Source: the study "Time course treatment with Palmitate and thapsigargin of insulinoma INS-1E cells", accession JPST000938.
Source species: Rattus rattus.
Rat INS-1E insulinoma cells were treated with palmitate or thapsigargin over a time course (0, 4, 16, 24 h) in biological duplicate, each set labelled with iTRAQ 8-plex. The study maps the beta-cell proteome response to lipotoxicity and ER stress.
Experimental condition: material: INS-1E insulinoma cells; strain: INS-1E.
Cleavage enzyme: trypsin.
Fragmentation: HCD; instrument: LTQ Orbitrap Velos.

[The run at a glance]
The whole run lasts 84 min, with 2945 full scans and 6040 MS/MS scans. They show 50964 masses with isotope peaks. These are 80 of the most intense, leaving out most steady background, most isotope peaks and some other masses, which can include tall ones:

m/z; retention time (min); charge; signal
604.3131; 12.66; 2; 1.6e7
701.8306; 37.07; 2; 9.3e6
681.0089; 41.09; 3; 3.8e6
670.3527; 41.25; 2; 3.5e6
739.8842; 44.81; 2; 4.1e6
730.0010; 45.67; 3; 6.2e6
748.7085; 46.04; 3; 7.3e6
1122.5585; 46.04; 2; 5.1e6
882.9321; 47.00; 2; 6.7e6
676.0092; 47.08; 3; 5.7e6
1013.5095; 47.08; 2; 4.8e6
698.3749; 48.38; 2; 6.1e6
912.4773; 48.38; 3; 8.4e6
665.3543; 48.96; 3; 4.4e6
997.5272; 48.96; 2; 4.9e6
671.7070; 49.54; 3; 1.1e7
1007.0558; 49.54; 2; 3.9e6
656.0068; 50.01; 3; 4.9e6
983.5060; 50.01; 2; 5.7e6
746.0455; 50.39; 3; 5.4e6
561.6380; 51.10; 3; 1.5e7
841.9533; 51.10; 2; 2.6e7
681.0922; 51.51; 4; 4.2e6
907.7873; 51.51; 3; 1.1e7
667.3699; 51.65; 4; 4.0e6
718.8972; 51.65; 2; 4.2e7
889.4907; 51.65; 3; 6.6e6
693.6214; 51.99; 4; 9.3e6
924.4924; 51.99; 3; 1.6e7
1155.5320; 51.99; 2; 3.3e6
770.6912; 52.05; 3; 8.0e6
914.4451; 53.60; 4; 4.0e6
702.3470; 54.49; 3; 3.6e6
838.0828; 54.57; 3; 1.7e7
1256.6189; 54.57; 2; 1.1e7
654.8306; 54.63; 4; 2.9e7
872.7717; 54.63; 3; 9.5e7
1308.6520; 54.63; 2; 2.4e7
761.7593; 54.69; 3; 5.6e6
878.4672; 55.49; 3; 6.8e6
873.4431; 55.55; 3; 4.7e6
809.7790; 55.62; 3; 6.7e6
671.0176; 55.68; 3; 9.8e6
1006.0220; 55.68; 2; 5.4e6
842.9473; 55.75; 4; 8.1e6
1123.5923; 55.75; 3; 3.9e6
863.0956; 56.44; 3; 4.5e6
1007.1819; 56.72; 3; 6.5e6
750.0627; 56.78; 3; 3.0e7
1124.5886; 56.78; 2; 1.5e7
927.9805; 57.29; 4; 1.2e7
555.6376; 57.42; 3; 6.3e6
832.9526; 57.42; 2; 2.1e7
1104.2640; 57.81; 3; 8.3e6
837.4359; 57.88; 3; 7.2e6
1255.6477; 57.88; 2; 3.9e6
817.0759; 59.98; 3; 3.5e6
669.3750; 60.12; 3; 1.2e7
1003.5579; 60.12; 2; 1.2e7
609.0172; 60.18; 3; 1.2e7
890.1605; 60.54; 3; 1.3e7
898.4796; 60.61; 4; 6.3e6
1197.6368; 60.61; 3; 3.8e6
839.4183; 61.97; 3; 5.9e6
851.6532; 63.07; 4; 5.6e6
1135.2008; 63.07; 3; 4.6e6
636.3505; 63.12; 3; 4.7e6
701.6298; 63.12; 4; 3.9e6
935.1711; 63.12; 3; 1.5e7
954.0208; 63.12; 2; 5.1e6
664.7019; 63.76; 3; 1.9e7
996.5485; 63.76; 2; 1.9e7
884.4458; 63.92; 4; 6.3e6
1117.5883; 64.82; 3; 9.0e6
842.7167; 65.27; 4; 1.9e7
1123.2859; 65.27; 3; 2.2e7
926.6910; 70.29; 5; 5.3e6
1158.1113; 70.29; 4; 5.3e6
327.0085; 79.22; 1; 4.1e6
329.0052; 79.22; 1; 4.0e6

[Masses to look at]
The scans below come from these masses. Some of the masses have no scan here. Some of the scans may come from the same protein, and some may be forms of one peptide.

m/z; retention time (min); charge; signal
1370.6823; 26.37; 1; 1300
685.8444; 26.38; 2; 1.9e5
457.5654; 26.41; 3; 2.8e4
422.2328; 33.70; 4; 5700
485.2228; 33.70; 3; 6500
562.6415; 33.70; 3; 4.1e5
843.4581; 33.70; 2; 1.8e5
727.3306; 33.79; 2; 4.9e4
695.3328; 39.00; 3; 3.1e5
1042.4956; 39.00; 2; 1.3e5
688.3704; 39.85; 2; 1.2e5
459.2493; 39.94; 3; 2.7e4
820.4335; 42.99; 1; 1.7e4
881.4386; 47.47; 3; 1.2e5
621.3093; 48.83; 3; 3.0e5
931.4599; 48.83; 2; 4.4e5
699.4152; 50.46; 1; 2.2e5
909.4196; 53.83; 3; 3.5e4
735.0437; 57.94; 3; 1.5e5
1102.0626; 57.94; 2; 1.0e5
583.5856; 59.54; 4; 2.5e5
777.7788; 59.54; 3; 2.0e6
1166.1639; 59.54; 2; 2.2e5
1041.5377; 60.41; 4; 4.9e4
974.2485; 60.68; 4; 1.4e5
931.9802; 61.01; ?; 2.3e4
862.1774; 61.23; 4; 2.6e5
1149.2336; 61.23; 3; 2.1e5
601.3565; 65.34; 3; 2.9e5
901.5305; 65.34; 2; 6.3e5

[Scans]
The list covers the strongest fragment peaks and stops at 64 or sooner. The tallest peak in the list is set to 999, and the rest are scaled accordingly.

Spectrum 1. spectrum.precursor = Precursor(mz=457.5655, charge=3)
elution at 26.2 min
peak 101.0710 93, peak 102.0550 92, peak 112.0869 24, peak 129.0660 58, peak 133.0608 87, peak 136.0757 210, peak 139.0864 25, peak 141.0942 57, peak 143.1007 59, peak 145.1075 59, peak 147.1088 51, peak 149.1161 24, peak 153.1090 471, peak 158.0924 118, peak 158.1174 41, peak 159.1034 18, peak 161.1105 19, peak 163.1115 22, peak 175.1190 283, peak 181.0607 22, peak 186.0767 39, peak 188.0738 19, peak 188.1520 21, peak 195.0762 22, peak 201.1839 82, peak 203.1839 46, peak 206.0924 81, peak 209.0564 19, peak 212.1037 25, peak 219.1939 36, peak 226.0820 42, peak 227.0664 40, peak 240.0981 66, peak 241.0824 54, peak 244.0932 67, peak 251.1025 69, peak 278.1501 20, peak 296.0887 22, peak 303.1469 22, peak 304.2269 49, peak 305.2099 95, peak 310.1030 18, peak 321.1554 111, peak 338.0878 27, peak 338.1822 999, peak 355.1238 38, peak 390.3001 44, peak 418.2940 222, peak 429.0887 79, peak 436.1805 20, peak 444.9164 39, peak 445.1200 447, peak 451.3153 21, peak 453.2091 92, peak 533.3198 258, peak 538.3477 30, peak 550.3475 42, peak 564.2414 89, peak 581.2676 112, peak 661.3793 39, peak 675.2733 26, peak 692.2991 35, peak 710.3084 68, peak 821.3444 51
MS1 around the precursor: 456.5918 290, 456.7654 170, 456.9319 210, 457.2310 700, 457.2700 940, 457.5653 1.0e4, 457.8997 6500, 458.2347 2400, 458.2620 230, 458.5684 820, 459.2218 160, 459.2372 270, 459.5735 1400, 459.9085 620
Sequence: (itraq8)-LDQEQDYR
Chance of being right: 0.99
Source protein: Afadin (Afdn, O35889, Rattus norvegicus)
Interpreted peaks:
101.0710,imm Q
102.0550,imm E
112.0869,imm R-NH3
136.0757,imm Y
158.0924,y1-NH3
175.1190,y1
244.0932,int DQ
305.2099,cleaved tag
321.1554,y2-NH3
338.1822,y2
390.3001,a1
418.2940,b1
436.1805,y3-NH3
453.2091,y3
533.3198,b2
564.2414,y4-NH3
581.2676,y4
661.3793,b3
692.2991,y5-H2O
710.3084,y5
821.3444,y6-NH3

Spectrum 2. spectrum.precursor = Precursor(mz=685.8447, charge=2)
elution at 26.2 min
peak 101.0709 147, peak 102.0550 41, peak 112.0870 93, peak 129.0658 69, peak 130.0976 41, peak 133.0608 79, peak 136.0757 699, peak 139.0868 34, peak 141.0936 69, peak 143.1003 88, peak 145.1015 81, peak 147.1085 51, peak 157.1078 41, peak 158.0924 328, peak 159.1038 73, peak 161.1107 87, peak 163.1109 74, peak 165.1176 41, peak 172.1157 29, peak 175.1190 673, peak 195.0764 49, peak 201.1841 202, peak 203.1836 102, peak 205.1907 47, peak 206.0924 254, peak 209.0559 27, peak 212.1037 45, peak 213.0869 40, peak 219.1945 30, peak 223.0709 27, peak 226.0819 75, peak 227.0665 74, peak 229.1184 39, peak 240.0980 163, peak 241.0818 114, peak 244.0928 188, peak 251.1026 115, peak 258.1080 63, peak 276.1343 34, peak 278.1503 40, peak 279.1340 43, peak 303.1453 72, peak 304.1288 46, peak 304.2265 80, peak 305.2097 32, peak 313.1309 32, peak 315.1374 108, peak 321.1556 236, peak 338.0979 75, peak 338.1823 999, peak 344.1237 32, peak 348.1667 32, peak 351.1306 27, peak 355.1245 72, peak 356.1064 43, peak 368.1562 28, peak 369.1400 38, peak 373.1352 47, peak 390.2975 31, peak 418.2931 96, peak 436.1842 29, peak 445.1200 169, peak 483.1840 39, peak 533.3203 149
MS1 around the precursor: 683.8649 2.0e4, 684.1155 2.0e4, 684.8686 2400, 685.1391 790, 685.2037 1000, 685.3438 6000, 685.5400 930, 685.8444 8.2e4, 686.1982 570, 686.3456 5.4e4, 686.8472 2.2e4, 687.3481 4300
The same neutral mass as scan 1, at another charge and at about the same time. Recurring here: that scan's b1, b2, y1 and y2.
Sequence: (itraq8)-LDQEQDYR
Chance of being right: 0.99
Source protein: Afadin (Afdn, O35889, Rattus norvegicus)
Interpreted peaks:
101.0709,imm Q
102.0550,imm E
112.0870,imm R-NH3
136.0757,imm Y
157.1078,y1-H2O
158.0924,y1-NH3
175.1190,y1
240.0980,int QE-H2O
244.0928,int DQ
258.1080,int QE
305.2097,cleaved tag
321.1556,y2-NH3
338.1823,y2
355.1245,int DQE-H2O
373.1352,int DQE
390.2975,a1
418.2931,b1
436.1842,y3-NH3
533.3203,b2

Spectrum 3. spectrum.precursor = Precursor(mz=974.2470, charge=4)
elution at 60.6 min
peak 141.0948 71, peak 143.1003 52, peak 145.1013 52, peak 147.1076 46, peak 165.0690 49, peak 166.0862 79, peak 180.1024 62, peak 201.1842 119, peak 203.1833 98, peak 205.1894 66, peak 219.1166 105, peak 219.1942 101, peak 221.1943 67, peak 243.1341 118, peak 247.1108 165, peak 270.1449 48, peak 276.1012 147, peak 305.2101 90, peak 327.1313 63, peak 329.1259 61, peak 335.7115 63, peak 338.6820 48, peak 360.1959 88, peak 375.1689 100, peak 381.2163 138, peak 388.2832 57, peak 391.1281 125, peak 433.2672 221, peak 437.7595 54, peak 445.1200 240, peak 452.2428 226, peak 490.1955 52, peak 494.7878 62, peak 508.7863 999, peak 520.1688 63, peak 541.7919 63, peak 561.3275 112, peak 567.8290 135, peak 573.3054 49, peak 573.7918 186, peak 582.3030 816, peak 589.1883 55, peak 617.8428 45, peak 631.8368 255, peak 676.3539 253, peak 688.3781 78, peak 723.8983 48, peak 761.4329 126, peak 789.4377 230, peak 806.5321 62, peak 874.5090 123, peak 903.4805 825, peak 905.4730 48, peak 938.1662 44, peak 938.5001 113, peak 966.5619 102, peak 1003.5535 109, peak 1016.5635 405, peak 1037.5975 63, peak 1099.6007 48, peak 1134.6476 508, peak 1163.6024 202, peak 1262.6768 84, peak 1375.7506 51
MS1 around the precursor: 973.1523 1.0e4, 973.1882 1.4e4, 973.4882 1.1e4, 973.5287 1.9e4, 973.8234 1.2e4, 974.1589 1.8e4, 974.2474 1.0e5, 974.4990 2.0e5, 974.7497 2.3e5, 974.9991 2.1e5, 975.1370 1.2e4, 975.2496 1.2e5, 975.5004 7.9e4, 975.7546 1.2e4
Sequence: (itraq8)-QQDLNIM(ox)VLASSSTVVM(ox)QDESFPAC(cam)K(itraq8)IEL
Chance of being right: 0.90
Source protein: Microtubule-associated protein 1B (Map1b, P15205, Rattus norvegicus)
Interpreted peaks:
243.1341,y2-H2O
305.2101,cleaved tag
329.1259,int PAC(cam)
360.1959,int IM(ox)V
375.1689,int NIM(ox)
391.1281,int M(ox)QD
433.2672,b1
490.1955,int VM(ox)QD
520.1688,int M(ox)QDE
561.3275,b2
567.8290,y7²⁺
676.3539,b3
761.4329,a4
789.4377,b4
806.5321,y4
874.5090,int PAC(cam)K(itraq8)I
903.4805,b5
966.5619,y5
1003.5535,int PAC(cam)K(itraq8)IE
1016.5635,b6
1037.5975,y6
1099.6007,b7-CH4SO
1134.6476,y7
1163.6024,b7
1262.6768,b8
1375.7506,b9

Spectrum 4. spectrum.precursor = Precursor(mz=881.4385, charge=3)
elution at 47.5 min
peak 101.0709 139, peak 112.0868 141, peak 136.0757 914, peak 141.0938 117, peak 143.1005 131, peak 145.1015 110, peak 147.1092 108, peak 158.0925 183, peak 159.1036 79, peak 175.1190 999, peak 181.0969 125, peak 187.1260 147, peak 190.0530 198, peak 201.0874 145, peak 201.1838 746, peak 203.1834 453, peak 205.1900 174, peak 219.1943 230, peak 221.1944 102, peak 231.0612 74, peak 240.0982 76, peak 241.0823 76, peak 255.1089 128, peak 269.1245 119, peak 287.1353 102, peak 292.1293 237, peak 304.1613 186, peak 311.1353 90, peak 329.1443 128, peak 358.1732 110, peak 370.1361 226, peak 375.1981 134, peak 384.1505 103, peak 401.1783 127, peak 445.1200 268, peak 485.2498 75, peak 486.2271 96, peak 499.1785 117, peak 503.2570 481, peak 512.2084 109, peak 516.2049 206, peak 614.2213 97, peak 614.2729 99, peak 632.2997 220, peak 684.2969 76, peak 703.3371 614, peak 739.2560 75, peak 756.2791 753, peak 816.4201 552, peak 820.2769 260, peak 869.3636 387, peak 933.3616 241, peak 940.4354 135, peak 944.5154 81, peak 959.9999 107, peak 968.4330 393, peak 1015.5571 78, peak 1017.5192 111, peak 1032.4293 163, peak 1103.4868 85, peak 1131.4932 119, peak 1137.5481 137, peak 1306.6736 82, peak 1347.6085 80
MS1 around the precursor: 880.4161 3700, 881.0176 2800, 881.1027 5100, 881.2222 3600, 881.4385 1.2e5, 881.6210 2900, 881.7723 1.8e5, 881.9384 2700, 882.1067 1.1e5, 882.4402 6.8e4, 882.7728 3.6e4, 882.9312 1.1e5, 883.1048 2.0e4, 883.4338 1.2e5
Sequence: (ac)-M(ox)DDREDLVYQAK(itraq8)LAEQAER
Chance of being right: 0.99
Source protein: 14-3-3 protein epsilon (Ywhae, P62260, Rattus norvegicus)
Interpreted peaks:
101.0709,imm Q
112.0868,imm R-NH3
136.0757,imm Y
158.0925,y1-NH3
175.1190,y1
190.0530,b1
201.0874,int AE
231.0612,int DD
241.0823,b2-CH4SO
287.1353,y2-NH3
292.1293,int YQ
304.1613,y2
311.1353,int AEQ-H2O
329.1443,int AEQ
358.1732,y3-NH3
375.1981,y3
401.1783,int DRE
485.2498,y4-H2O
486.2271,y4-NH3
503.2570,y4
512.2084,b4-CH4SO
516.2049,int DDRE
632.2997,y5
703.3371,y6
756.2791,b6-CH4SO
816.4201,y7
820.2769,b6
869.3636,b7-CH4SO
933.3616,b7
968.4330,b8-CH4SO
1032.4293,b8
1131.4932,b9-CH4SO

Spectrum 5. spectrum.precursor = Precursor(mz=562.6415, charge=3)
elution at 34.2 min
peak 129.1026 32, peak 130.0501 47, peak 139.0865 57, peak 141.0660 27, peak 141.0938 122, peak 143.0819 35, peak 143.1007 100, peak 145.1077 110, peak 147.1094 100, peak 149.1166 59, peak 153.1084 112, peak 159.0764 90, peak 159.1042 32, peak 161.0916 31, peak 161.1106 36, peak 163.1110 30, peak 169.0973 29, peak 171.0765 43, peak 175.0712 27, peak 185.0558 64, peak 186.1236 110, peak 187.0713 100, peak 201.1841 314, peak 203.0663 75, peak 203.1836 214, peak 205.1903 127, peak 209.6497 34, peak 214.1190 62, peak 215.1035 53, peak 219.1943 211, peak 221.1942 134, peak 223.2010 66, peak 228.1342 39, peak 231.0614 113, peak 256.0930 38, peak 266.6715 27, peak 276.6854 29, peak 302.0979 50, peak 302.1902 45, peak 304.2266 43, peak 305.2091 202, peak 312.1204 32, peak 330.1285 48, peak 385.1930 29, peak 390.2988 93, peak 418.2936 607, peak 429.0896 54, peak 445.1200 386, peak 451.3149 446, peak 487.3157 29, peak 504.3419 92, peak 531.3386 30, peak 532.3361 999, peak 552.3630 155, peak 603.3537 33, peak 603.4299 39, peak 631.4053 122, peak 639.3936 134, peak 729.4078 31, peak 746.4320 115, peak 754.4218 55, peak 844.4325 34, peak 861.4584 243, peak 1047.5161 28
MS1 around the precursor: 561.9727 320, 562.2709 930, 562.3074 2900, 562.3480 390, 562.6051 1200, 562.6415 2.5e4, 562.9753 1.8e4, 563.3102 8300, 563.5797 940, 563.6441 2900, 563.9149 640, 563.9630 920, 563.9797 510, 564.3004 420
Sequence: (itraq8)-LNVDDADSTK(itraq8)
Chance of being right: 0.99
Source protein: Secretogranin-3 (Scg3, P47868, Rattus norvegicus)
Interpreted peaks:
159.0764,int DA-CO
175.0712,int DS-CO
185.0558,int DS-H2O
186.1236,int NV-CO
187.0713,int DA
203.0663,int DS
214.1190,int NV
215.1035,int VD
231.0614,int DD
276.6854,y2²⁺
302.0979,int DDA
305.2091,cleaved tag
330.1285,int VDD
390.2988,a1
418.2936,b1
451.3149,y1
504.3419,a2
532.3361,b2
552.3630,y2
631.4053,b3
639.3936,y3
729.4078,b4-NH3
746.4320,b4
754.4218,y4
844.4325,b5-NH3
861.4584,b5
1047.5161,b7

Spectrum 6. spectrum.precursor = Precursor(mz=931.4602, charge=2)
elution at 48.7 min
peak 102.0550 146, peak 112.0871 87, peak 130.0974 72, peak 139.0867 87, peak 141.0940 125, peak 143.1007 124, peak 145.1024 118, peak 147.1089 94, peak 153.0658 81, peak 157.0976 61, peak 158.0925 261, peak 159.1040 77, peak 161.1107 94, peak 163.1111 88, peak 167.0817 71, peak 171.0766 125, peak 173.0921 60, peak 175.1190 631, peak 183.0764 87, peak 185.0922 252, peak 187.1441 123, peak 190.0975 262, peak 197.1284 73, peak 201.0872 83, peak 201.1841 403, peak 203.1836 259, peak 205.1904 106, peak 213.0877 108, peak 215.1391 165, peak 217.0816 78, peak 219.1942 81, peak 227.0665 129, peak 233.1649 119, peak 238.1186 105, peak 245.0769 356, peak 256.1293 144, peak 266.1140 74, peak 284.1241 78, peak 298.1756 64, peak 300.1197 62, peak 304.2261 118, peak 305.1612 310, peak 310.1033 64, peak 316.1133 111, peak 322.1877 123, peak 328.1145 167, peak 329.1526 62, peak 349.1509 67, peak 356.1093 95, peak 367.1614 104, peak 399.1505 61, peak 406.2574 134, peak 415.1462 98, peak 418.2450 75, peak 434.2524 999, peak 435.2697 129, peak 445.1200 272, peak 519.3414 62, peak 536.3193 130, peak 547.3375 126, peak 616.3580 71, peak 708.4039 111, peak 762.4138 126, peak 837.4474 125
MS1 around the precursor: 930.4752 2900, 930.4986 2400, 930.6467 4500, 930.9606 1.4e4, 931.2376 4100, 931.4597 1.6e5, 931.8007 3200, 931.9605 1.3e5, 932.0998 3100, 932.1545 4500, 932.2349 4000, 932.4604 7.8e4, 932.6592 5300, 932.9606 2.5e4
Sequence: (itraq8)-EISM(ox)EDEATTLFR
Chance of being right: 0.99
Source protein: Ras GTPase-activating protein 1 (Rasa1, P50904, Rattus norvegicus)
Interpreted peaks:
102.0550,imm E
112.0871,imm R-NH3
158.0925,y1-NH3
175.1190,y1
305.1612,y2-NH3
316.1133,int DEA
322.1877,y2
406.2574,a1
418.2450,y3-NH3
434.2524,b1
435.2697,y3
519.3414,a2
536.3193,y4
547.3375,b2
616.3580,b3-H2O
708.4039,y6
837.4474,y7

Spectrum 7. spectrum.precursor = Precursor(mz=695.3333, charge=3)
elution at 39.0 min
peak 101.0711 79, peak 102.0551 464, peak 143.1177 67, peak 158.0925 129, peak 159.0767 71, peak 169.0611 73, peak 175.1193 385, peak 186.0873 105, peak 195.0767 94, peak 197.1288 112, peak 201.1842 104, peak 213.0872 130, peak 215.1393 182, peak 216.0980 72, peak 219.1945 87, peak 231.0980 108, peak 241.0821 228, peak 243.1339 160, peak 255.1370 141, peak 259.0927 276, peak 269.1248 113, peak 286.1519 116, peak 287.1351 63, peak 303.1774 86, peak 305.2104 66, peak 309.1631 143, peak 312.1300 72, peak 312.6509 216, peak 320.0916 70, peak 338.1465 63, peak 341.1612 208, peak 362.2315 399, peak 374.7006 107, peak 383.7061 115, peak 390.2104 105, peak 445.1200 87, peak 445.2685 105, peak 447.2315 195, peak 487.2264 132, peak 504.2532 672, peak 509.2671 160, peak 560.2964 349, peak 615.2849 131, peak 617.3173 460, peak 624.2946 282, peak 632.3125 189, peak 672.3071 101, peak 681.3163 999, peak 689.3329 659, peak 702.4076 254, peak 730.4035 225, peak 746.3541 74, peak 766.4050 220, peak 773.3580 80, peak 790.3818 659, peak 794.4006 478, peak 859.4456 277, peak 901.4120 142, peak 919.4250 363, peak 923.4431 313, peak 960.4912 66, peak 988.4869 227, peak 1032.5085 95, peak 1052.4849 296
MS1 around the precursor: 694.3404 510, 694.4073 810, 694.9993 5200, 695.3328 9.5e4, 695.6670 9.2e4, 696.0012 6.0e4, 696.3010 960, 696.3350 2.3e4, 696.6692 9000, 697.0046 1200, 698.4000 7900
Sequence: (itraq8)-GM(ox)DGIEELETGQGGSQR
Chance of being right: 0.99
Source protein: Condensin complex subunit 1 (Ncapd2, A6ILS7, Rattus norvegicus)
Interpreted peaks:
101.0711,imm Q
102.0551,imm E
158.0925,y1-NH3
159.0767,int TG
175.1193,y1
186.0873,int GQ
213.0872,int ET-H2O
215.1393,int IE-CO
216.0980,int SQ
231.0980,int ET
241.0821,int EE-H2O
243.1339,int IE
259.0927,int EE
269.1248,int TGQ-H2O
286.1519,y2-NH3
287.1351,int TGQ
303.1774,y2
305.2104,cleaved tag
320.0916,int M(ox)DG
362.2315,b1
390.2104,y3
445.2685,b2-CH4SO
447.2315,y4
487.2264,y5-NH3
504.2532,y5
509.2671,b2
560.2964,b3-CH4SO
615.2849,y6-NH3
617.3173,b4-CH4SO
624.2946,b3
632.3125,y6
672.3071,y7-NH3
681.3163,b4
689.3329,y7
730.4035,b5-CH4SO
766.4050,a5
773.3580,y8-NH3
790.3818,y8
794.4006,b5
859.4456,b6-CH4SO
901.4120,y9-H2O
919.4250,y9
923.4431,b6
988.4869,b7-CH4SO
1032.5085,y10
1052.4849,b7

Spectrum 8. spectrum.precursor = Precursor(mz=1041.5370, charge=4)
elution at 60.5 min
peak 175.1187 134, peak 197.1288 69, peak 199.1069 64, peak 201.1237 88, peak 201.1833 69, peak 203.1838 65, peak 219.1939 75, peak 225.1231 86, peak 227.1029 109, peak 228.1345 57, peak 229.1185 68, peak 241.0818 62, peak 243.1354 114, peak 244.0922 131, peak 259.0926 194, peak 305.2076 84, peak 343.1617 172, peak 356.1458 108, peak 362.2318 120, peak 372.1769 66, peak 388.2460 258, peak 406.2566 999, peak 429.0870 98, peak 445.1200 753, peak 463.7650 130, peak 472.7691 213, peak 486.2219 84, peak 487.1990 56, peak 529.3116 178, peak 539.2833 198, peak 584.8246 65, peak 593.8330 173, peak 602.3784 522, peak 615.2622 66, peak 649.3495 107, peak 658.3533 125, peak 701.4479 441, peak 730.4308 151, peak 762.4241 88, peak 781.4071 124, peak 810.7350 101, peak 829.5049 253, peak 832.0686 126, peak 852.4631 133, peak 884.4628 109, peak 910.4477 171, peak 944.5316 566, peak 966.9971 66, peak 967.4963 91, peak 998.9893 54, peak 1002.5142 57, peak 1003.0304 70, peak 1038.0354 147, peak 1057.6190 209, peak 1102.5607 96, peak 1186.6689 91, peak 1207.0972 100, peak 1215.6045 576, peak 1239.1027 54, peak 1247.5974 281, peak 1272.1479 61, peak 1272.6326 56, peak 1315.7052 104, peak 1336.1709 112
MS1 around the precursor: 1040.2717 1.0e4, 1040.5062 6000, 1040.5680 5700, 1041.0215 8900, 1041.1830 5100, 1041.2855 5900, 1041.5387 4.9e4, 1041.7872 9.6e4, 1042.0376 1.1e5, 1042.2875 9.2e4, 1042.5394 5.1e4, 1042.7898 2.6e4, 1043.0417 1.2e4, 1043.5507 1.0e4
Sequence: (itraq8)-TPVVQDLEELGALPEEAAGGDEDREK(itraq8)EILM(ox)ER
Chance of being right: 0.90
Source protein: Myosin IXb (Myo9b, A0ABK0LIG1, Rattus norvegicus)
Interpreted peaks:
175.1187,y1
305.2076,cleaved tag
343.1617,int VQD
356.1458,int PEE
372.1769,int LEE
406.2566,b1
486.2219,int QDLE
487.1990,int DLEE
539.2833,int PVVQD
602.3784,b3
701.4479,b4
730.4308,y9-CH4SO²⁺
762.4241,y9²⁺
829.5049,b5
832.0686,y19³⁺
852.4631,y11-CH4SO²⁺
884.4628,y11²⁺
944.5316,b6
966.9971,y14-CH4SO²⁺
967.4963,y14-CH4SO²⁺ isotope
998.9893,y14²⁺
1057.6190,b7
1186.6689,b8
1215.6045,y19-CH4SO²⁺
1239.1027,y19-NH3²⁺
1247.5974,y19²⁺
1315.7052,b9

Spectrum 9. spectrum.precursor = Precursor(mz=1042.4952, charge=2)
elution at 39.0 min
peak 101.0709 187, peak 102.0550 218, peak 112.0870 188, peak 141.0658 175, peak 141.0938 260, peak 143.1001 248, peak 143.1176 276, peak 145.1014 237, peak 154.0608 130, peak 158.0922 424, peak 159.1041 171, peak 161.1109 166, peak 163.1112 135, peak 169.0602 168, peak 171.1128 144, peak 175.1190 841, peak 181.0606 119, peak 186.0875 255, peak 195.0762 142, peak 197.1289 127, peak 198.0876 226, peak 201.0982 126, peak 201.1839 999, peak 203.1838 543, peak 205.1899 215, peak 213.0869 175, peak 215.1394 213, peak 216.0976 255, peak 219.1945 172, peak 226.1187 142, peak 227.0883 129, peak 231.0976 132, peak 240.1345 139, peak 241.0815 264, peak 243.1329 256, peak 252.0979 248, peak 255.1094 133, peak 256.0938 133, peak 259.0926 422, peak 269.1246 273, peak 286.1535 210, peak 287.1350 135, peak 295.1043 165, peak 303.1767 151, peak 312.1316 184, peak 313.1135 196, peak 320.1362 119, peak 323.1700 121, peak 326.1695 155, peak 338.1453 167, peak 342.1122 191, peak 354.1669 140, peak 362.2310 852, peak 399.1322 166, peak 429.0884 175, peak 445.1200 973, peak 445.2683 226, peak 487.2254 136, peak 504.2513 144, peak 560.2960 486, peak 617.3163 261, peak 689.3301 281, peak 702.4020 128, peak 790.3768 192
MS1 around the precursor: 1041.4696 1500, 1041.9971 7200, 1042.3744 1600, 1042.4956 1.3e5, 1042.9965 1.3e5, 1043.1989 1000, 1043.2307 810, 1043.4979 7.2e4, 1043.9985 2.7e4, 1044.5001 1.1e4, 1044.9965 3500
Same neutral mass as scan 7, at another charge and at about the same time. Shared peaks include scan 7's b1, y1, y2, y5, y7 and y8.
Sequence: (itraq8)-GM(ox)DGIEELETGQGGSQR
Chance of being right: 0.90
Source protein: Condensin complex subunit 1 (Ncapd2, A6ILS7, Rattus norvegicus)
Interpreted peaks:
101.0709,imm Q
102.0550,imm E
112.0870,imm R-NH3
158.0922,y1-NH3
175.1190,y1
269.1246,int TGQ-H2O
286.1535,y2-NH3
287.1350,int TGQ
303.1767,y2
362.2310,b1
445.2683,b2-CH4SO
487.2254,y5-NH3
504.2513,y5
560.2960,b3-CH4SO
617.3163,b4-CH4SO
689.3301,y7
790.3768,y8

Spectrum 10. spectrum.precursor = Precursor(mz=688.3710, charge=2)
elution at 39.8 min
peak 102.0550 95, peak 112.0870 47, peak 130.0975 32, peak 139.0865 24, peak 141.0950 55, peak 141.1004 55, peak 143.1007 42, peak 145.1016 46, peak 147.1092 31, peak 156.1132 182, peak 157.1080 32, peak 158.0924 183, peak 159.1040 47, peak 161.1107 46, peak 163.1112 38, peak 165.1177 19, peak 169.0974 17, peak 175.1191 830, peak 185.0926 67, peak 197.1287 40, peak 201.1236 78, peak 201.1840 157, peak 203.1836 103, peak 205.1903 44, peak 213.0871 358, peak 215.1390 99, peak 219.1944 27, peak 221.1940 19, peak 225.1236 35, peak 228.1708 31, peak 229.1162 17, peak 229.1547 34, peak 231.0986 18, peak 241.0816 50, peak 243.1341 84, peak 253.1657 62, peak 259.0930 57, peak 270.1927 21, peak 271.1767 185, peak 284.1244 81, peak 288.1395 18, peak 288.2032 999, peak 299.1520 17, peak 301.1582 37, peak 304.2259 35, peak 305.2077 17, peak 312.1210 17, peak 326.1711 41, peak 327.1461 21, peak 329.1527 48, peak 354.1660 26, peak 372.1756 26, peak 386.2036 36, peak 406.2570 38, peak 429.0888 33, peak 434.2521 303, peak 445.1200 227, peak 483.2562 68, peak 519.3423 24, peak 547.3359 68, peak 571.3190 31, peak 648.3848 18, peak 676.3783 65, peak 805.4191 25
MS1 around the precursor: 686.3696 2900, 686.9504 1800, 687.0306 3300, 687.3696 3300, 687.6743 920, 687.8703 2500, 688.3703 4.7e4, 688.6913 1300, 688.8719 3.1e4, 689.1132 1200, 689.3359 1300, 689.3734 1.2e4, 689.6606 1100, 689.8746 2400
Sequence: (itraq8)-ELEEAPDIR
Chance of being right: 0.99
Source protein: RNA polymerase II subunit A C-terminal domain phosphatase (Ctdp1, A0A0G2K0J7, Rattus norvegicus)
Interpreted peaks:
102.0550,imm E
112.0870,imm R-NH3
141.1004,int AP-CO
157.1080,y1-H2O
158.0924,y1-NH3
169.0974,int AP
175.1191,y1
185.0926,int PD-CO
201.1236,int DI-CO
213.0871,int PD
215.1390,int LE-CO
225.1236,int LE-H2O
229.1162,int DI
231.0986,int EE-CO
241.0816,int EE-H2O
243.1341,int LE
259.0930,int EE
270.1927,y2-H2O
271.1767,y2-NH3
284.1244,int APD
288.2032,y2
305.2077,cleaved tag
326.1711,int PDI
354.1660,int LEE-H2O
372.1756,int LEE
386.2036,y3-NH3
406.2570,a1
434.2521,b1
483.2562,y4-NH3
519.3423,a2
547.3359,b2
571.3190,y5
648.3848,a3
676.3783,b3
805.4191,b4

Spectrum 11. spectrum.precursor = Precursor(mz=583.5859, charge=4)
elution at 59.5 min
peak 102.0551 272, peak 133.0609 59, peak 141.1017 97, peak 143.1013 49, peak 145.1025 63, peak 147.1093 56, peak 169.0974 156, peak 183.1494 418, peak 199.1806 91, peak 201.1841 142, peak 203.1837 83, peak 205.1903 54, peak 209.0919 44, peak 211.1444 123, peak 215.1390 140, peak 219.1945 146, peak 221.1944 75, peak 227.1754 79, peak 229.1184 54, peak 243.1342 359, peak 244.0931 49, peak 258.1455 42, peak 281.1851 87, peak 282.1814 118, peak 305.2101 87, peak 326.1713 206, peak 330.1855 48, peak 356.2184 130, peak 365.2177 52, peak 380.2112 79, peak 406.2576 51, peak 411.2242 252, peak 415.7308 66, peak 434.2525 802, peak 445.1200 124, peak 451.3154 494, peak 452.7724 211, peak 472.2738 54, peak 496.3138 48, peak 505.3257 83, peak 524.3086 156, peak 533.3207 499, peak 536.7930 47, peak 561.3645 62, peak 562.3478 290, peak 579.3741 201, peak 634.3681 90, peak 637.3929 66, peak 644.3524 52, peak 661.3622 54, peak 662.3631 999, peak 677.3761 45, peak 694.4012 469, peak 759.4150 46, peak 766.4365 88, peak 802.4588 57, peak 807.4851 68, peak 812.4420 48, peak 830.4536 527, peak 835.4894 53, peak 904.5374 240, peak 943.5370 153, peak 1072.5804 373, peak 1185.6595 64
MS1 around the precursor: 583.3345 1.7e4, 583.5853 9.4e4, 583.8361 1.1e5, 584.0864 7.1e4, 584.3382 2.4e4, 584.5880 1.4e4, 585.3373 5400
Sequence: (itraq8)-EVEPALELLEPIDQK(itraq8)
Chance of being right: 0.99
Source protein: Rab GDP dissociation inhibitor alpha (Gdi1, P50398, Rattus norvegicus)
Interpreted peaks:
102.0551,imm E
141.1017,int PA-CO
169.0974,int PA
183.1494,int PI-CO
199.1806,int LL-CO
211.1444,int PI
215.1390,int LE-CO
227.1754,int LL
229.1184,int VE
243.1342,int LE
244.0931,int DQ
282.1814,int PAL
305.2101,cleaved tag
326.1713,int VEP
356.2184,int LEL
406.2576,a1
411.2242,int EPAL
434.2525,b1
451.3154,y1
452.7724,y5²⁺
505.3257,a2
524.3086,int PALEL
533.3207,b2
561.3645,y2-H2O
562.3478,y2-NH3
579.3741,y2
634.3681,a3
637.3929,int PALELL
644.3524,b3-H2O
662.3631,b3
677.3761,y3-NH3
694.4012,y3
759.4150,b4
802.4588,a5
807.4851,y4
812.4420,b5-H2O
830.4536,b5
835.4894,y12²⁺
904.5374,y5
943.5370,b6
1072.5804,b7
1185.6595,b8

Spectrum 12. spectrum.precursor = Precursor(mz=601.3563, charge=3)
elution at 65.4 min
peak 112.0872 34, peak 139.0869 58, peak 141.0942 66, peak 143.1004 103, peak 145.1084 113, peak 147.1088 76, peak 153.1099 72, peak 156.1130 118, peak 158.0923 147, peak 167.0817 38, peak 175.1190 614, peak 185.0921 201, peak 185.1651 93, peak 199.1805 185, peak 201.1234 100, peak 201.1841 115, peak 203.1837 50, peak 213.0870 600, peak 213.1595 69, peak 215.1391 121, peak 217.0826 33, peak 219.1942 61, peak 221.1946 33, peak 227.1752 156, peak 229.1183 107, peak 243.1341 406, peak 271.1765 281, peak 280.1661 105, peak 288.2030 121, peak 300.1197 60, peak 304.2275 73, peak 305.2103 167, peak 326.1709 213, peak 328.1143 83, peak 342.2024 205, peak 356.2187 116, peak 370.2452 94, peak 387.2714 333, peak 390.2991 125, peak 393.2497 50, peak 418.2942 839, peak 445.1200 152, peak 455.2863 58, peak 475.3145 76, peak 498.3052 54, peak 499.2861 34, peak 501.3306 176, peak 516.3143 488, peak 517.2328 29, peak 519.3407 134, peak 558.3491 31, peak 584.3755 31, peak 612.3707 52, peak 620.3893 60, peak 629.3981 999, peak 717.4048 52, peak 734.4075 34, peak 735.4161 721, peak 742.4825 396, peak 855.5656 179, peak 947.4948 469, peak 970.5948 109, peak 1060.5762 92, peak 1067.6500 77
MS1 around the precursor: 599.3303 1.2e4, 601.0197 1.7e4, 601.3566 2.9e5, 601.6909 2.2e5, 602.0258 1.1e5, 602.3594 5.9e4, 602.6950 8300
Sequence: (itraq8)-LTTDPDLILEVLR
Chance of being right: 0.99
Source protein: La ribonucleoprotein 4 (Larp4, A0A8I6ABX4, Rattus norvegicus)
Interpreted peaks:
112.0872,imm R-NH3
158.0923,y1-NH3
175.1190,y1
185.0921,int DP-CO
185.1651,int VL-CO
199.1805,int LI-CO
201.1234,int DL-CO
213.0870,int DP
213.1595,int VL
215.1391,int LE-CO
217.0826,int TD
227.1752,int LI
229.1183,int DL
243.1341,int LE
271.1765,y2-NH3
288.2030,y2
305.2103,cleaved tag
326.1709,int PDL
328.1143,int DPD
342.2024,int DLI
356.2187,int ILE
370.2452,y3-NH3
387.2714,y3
390.2991,a1
418.2942,b1
455.2863,int DLIL
498.3052,y4-H2O
499.2861,y4-NH3
501.3306,b2-H2O
516.3143,y4
519.3407,b2
612.3707,y5-NH3
620.3893,b3
629.3981,y5
717.4048,b4-H2O
735.4161,b4
742.4825,y6
855.5656,y7
947.4948,b6
970.5948,y8
1060.5762,b7
1067.6500,y9

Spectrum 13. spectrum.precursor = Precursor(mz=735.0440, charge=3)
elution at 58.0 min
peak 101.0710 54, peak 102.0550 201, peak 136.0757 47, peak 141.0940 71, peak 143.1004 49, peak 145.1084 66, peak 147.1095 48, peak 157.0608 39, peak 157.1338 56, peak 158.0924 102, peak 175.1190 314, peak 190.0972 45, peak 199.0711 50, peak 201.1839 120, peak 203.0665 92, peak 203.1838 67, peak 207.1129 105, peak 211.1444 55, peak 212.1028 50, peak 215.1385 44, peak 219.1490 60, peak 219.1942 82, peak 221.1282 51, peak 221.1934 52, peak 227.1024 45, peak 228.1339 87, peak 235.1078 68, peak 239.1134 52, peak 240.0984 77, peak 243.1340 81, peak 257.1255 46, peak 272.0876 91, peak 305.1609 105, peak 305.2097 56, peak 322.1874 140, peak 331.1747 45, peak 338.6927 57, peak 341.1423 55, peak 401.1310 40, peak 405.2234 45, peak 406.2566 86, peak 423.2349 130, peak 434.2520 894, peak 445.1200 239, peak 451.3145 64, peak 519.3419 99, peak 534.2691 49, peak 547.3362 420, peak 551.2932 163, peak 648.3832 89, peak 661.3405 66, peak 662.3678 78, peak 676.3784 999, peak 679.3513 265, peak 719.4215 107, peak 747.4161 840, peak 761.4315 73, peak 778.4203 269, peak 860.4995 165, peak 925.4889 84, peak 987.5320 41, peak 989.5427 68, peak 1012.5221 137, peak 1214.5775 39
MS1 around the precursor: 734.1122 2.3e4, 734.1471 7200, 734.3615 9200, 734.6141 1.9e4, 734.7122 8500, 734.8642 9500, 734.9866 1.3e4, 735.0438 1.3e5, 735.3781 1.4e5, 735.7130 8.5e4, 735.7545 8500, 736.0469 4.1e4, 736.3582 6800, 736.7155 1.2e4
Sequence: (itraq8)-EIEAIESDSFVQQTFR
Chance of being right: 0.99
Source protein: Serine/Arginine-related protein 53 (Rsrc1, Q5PPJ2, Rattus norvegicus)
Interpreted peaks:
101.0710,imm Q
102.0550,imm E
158.0924,y1-NH3
175.1190,y1
203.0665,int SD
207.1129,int SF-CO
215.1385,int IE-CO
228.1339,int VQ
235.1078,int SF
243.1340,int IE
257.1255,int QQ
305.1609,y2-NH3
305.2097,cleaved tag
322.1874,y2
331.1747,y5-H2O²⁺
405.2234,y3-H2O
406.2566,a1
423.2349,y3
434.2520,b1
519.3419,a2
534.2691,y4-NH3
547.3362,b2
551.2932,y4
648.3832,a3
661.3405,y5-H2O
676.3784,b3
679.3513,y5
719.4215,a4
747.4161,b4
778.4203,y6
860.4995,b5
925.4889,y7
989.5427,b6
1012.5221,y8
1214.5775,y10

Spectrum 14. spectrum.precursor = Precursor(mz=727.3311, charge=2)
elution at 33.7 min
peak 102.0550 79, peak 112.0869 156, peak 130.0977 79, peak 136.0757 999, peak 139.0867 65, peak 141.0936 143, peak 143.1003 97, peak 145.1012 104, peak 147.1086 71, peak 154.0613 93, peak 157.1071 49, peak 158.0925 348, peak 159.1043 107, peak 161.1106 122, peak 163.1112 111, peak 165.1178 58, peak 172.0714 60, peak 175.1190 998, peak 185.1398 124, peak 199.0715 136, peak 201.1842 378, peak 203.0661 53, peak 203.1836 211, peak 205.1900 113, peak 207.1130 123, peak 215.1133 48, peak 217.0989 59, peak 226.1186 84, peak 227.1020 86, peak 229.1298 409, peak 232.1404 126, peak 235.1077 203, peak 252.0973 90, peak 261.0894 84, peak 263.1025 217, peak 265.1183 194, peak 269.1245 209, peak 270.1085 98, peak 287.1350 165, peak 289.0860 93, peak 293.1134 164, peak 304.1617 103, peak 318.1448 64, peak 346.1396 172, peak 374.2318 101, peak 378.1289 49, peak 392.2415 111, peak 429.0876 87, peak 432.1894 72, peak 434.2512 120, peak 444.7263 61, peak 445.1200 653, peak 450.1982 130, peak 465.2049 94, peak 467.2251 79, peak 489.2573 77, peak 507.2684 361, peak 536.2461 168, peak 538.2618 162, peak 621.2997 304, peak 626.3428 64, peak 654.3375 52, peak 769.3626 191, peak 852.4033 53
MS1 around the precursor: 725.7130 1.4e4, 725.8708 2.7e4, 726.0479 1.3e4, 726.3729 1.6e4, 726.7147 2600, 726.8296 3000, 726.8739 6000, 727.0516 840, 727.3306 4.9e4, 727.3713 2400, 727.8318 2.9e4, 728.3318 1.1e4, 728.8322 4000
Sequence: (itraq8)-SDFDM(ox)AYER
Chance of being right: 0.98
Source protein: Patatin-like phospholipase domain containing 6 (Pnpla6, M0R715, Rattus norvegicus)
Interpreted peaks:
102.0550,imm E
112.0869,imm R-NH3
136.0757,imm Y
157.1071,y1-H2O
158.0925,y1-NH3
175.1190,y1
287.1350,y2-NH3
304.1617,y2
378.1289,int DFD
392.2415,b1
450.1982,y3-NH3
467.2251,y3
489.2573,b2-H2O
507.2684,b2
538.2618,y4
621.2997,y5-CH4SO
626.3428,a3
654.3375,b3
769.3626,b4
852.4033,b5-CH4SO

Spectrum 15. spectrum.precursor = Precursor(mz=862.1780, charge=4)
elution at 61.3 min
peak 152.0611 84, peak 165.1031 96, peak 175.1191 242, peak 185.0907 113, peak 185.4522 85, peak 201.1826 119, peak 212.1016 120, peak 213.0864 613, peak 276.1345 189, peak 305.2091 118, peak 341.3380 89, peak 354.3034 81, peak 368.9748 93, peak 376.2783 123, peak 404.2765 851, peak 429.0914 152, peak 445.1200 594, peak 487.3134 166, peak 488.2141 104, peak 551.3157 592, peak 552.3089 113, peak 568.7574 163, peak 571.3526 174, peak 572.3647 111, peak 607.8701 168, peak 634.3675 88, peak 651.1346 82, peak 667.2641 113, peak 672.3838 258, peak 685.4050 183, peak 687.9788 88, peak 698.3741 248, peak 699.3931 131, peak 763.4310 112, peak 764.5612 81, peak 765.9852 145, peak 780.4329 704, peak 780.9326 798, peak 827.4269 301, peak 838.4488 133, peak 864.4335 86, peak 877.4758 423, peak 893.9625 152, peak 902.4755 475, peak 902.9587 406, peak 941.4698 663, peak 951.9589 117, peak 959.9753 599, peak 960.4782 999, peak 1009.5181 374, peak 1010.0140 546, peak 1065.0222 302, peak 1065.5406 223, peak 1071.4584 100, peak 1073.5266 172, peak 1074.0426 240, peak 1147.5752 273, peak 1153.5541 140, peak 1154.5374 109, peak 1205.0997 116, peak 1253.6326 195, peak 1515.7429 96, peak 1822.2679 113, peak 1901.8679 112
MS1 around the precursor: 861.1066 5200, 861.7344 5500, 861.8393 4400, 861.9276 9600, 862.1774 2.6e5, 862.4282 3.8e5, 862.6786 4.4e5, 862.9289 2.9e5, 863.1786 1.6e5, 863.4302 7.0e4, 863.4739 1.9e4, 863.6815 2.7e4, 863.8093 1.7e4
Sequence: (itraq8)-VM(ox)FENPDFQVDEDSEEFRLLNPLVSR
Chance of being right: 0.99
Source protein: Nucleolar protein 10 (Nol10, Q66H99, Rattus norvegicus)
Interpreted peaks:
175.1191,y1
185.0907,int PD-CO
212.1016,int NP
213.0864,int PD
276.1345,int FQ
305.2091,cleaved tag
376.2783,a1
404.2765,b1
487.3134,b2-CH4SO
488.2141,int FENP
551.3157,b2
571.3526,y5
572.3647,y5 isotope
607.8701,y10²⁺
672.3838,y11²⁺
685.4050,y6
698.3741,b3
763.4310,b4-CH4SO
780.4329,y13²⁺
780.9326,y13²⁺ isotope
827.4269,b4
877.4758,b5-CH4SO
893.9625,y15-NH3²⁺
902.4755,y15²⁺
941.4698,b5
959.9753,y16²⁺
960.4782,y16²⁺ isotope
1009.5181,y17²⁺
1010.0140,y17²⁺ isotope
1065.0222,y18-NH3²⁺
1065.5406,y18-NH3²⁺ isotope
1073.5266,y18²⁺
1074.0426,y18²⁺ isotope
1153.5541,b7
1901.8679,y16-NH3

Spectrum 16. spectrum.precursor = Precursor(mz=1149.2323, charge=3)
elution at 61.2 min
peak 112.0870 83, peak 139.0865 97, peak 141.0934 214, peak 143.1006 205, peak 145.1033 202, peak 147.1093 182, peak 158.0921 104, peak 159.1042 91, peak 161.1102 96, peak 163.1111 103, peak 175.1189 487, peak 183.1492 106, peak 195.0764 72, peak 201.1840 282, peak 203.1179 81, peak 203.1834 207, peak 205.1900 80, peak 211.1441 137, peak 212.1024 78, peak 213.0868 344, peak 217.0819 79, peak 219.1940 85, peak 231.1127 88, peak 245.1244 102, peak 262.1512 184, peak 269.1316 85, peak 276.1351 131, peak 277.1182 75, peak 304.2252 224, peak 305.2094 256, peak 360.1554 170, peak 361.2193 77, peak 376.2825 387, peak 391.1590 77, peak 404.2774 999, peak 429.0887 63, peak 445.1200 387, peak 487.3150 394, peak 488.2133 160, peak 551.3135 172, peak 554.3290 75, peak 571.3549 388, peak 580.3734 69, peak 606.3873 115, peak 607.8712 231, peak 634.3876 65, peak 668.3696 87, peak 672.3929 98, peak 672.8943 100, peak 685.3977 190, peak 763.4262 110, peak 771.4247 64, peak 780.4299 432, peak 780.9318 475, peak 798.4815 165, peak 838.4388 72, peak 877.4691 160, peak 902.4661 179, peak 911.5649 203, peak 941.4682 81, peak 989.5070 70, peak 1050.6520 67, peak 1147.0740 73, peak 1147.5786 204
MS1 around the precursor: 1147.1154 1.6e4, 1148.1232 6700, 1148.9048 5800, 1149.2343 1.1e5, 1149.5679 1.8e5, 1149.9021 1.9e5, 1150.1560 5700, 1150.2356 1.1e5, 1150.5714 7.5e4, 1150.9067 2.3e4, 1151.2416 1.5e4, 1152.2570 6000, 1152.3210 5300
The same neutral mass as scan 15, in a different charge state and at about the same time. Shared peaks include scan 15's b5, y1, y5, y6, y10²⁺, y11²⁺, y13²⁺ and y15²⁺.
Sequence: (itraq8)-VM(ox)FENPDFQVDEDSEEFRLLNPLVSR
Chance of being right: 0.99
Source protein: Nucleolar protein 10 (Nol10, Q66H99, Rattus norvegicus)
Interpreted peaks:
112.0870,imm R-NH3
158.0921,y1-NH3
175.1189,y1
183.1492,int PL-CO
211.1441,int PL
212.1024,int NP
213.0868,int PD
217.0819,int SE
245.1244,y2-NH3
262.1512,y2
276.1351,int FQ
277.1182,int FE
305.2094,cleaved tag
360.1554,int PDF
361.2193,y3
376.2825,a1
391.1590,int FEN
404.2774,b1
487.3150,b2-CH4SO
488.2133,int FENP
551.3135,b2
554.3290,y5-NH3
571.3549,y5
607.8712,y10²⁺
634.3876,b3-CH4SO
668.3696,y6-NH3
672.3929,y11²⁺
672.8943,y11²⁺ isotope
685.3977,y6
763.4262,b4-CH4SO
771.4247,y13-H2O²⁺
780.4299,y13²⁺
780.9318,y13²⁺ isotope
798.4815,y7
877.4691,b5-CH4SO
902.4661,y15²⁺
911.5649,y8
941.4682,b5
1147.0740,y19²⁺

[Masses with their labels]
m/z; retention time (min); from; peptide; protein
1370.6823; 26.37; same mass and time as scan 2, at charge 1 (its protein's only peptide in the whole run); (itraq8)-LDQEQDYR; Afdn (rests on one peptide)
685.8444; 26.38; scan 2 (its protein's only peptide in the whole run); (itraq8)-LDQEQDYR; Afdn (rests on one peptide)
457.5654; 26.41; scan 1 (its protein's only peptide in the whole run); (itraq8)-LDQEQDYR; Afdn (rests on one peptide)
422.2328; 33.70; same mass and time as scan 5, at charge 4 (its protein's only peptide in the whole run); (itraq8)-LNVDDADSTK(itraq8); Scg3 (rests on one peptide)
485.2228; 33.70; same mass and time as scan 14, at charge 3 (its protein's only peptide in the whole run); (itraq8)-SDFDM(ox)AYER; Pnpla6 (rests on one peptide)
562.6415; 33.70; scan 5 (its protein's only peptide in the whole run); (itraq8)-LNVDDADSTK(itraq8); Scg3 (rests on one peptide)
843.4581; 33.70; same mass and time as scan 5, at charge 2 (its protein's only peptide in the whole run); (itraq8)-LNVDDADSTK(itraq8); Scg3 (rests on one peptide)
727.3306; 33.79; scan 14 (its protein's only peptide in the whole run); (itraq8)-SDFDM(ox)AYER; Pnpla6 (rests on one peptide)
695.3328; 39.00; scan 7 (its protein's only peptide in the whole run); (itraq8)-GM(ox)DGIEELETGQGGSQR; Ncapd2 (rests on one peptide)
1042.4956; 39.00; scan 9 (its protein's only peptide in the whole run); (itraq8)-GM(ox)DGIEELETGQGGSQR; Ncapd2 (rests on one peptide)
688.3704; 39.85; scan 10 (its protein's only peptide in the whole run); (itraq8)-ELEEAPDIR; Ctdp1 (rests on one peptide)
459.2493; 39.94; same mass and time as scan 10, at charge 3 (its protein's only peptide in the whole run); (itraq8)-ELEEAPDIR; Ctdp1 (rests on one peptide)
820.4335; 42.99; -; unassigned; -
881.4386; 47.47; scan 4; (ac)-M(ox)DDREDLVYQAK(itraq8)LAEQAER; Ywhae
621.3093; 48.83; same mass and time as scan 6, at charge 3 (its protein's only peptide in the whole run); (itraq8)-EISM(ox)EDEATTLFR; Rasa1 (rests on one peptide)
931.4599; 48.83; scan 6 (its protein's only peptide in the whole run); (itraq8)-EISM(ox)EDEATTLFR; Rasa1 (rests on one peptide)
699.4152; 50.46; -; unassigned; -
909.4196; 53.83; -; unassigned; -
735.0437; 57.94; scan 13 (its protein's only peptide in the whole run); (itraq8)-EIEAIESDSFVQQTFR; Rsrc1 (rests on one peptide)
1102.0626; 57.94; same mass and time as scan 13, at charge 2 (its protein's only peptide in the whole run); (itraq8)-EIEAIESDSFVQQTFR; Rsrc1 (rests on one peptide)
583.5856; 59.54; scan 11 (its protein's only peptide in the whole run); (itraq8)-EVEPALELLEPIDQK(itraq8); Gdi1 (rests on one peptide)
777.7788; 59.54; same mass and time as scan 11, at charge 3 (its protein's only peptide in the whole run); (itraq8)-EVEPALELLEPIDQK(itraq8); Gdi1 (rests on one peptide)
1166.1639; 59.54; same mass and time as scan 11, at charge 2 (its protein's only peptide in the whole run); (itraq8)-EVEPALELLEPIDQK(itraq8); Gdi1 (rests on one peptide)
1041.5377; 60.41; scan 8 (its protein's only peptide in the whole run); (itraq8)-TPVVQDLEELGALPEEAAGGDEDREK(itraq8)EILM(ox)ER; Myo9b (rests on one peptide)
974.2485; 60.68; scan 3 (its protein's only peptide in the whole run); (itraq8)-QQDLNIM(ox)VLASSSTVVM(ox)QDESFPAC(cam)K(itraq8)IEL; Map1b (rests on one peptide)
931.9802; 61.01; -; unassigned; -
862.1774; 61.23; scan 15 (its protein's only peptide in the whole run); (itraq8)-VM(ox)FENPDFQVDEDSEEFRLLNPLVSR; Nol10 (rests on one peptide)
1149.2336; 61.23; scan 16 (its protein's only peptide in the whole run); (itraq8)-VM(ox)FENPDFQVDEDSEEFRLLNPLVSR; Nol10 (rests on one peptide)
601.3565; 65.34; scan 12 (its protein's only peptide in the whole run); (itraq8)-LTTDPDLILEVLR; Larp4 (rests on one peptide)
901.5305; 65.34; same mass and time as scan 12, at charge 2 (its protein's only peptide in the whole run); (itraq8)-LTTDPDLILEVLR; Larp4 (rests on one peptide)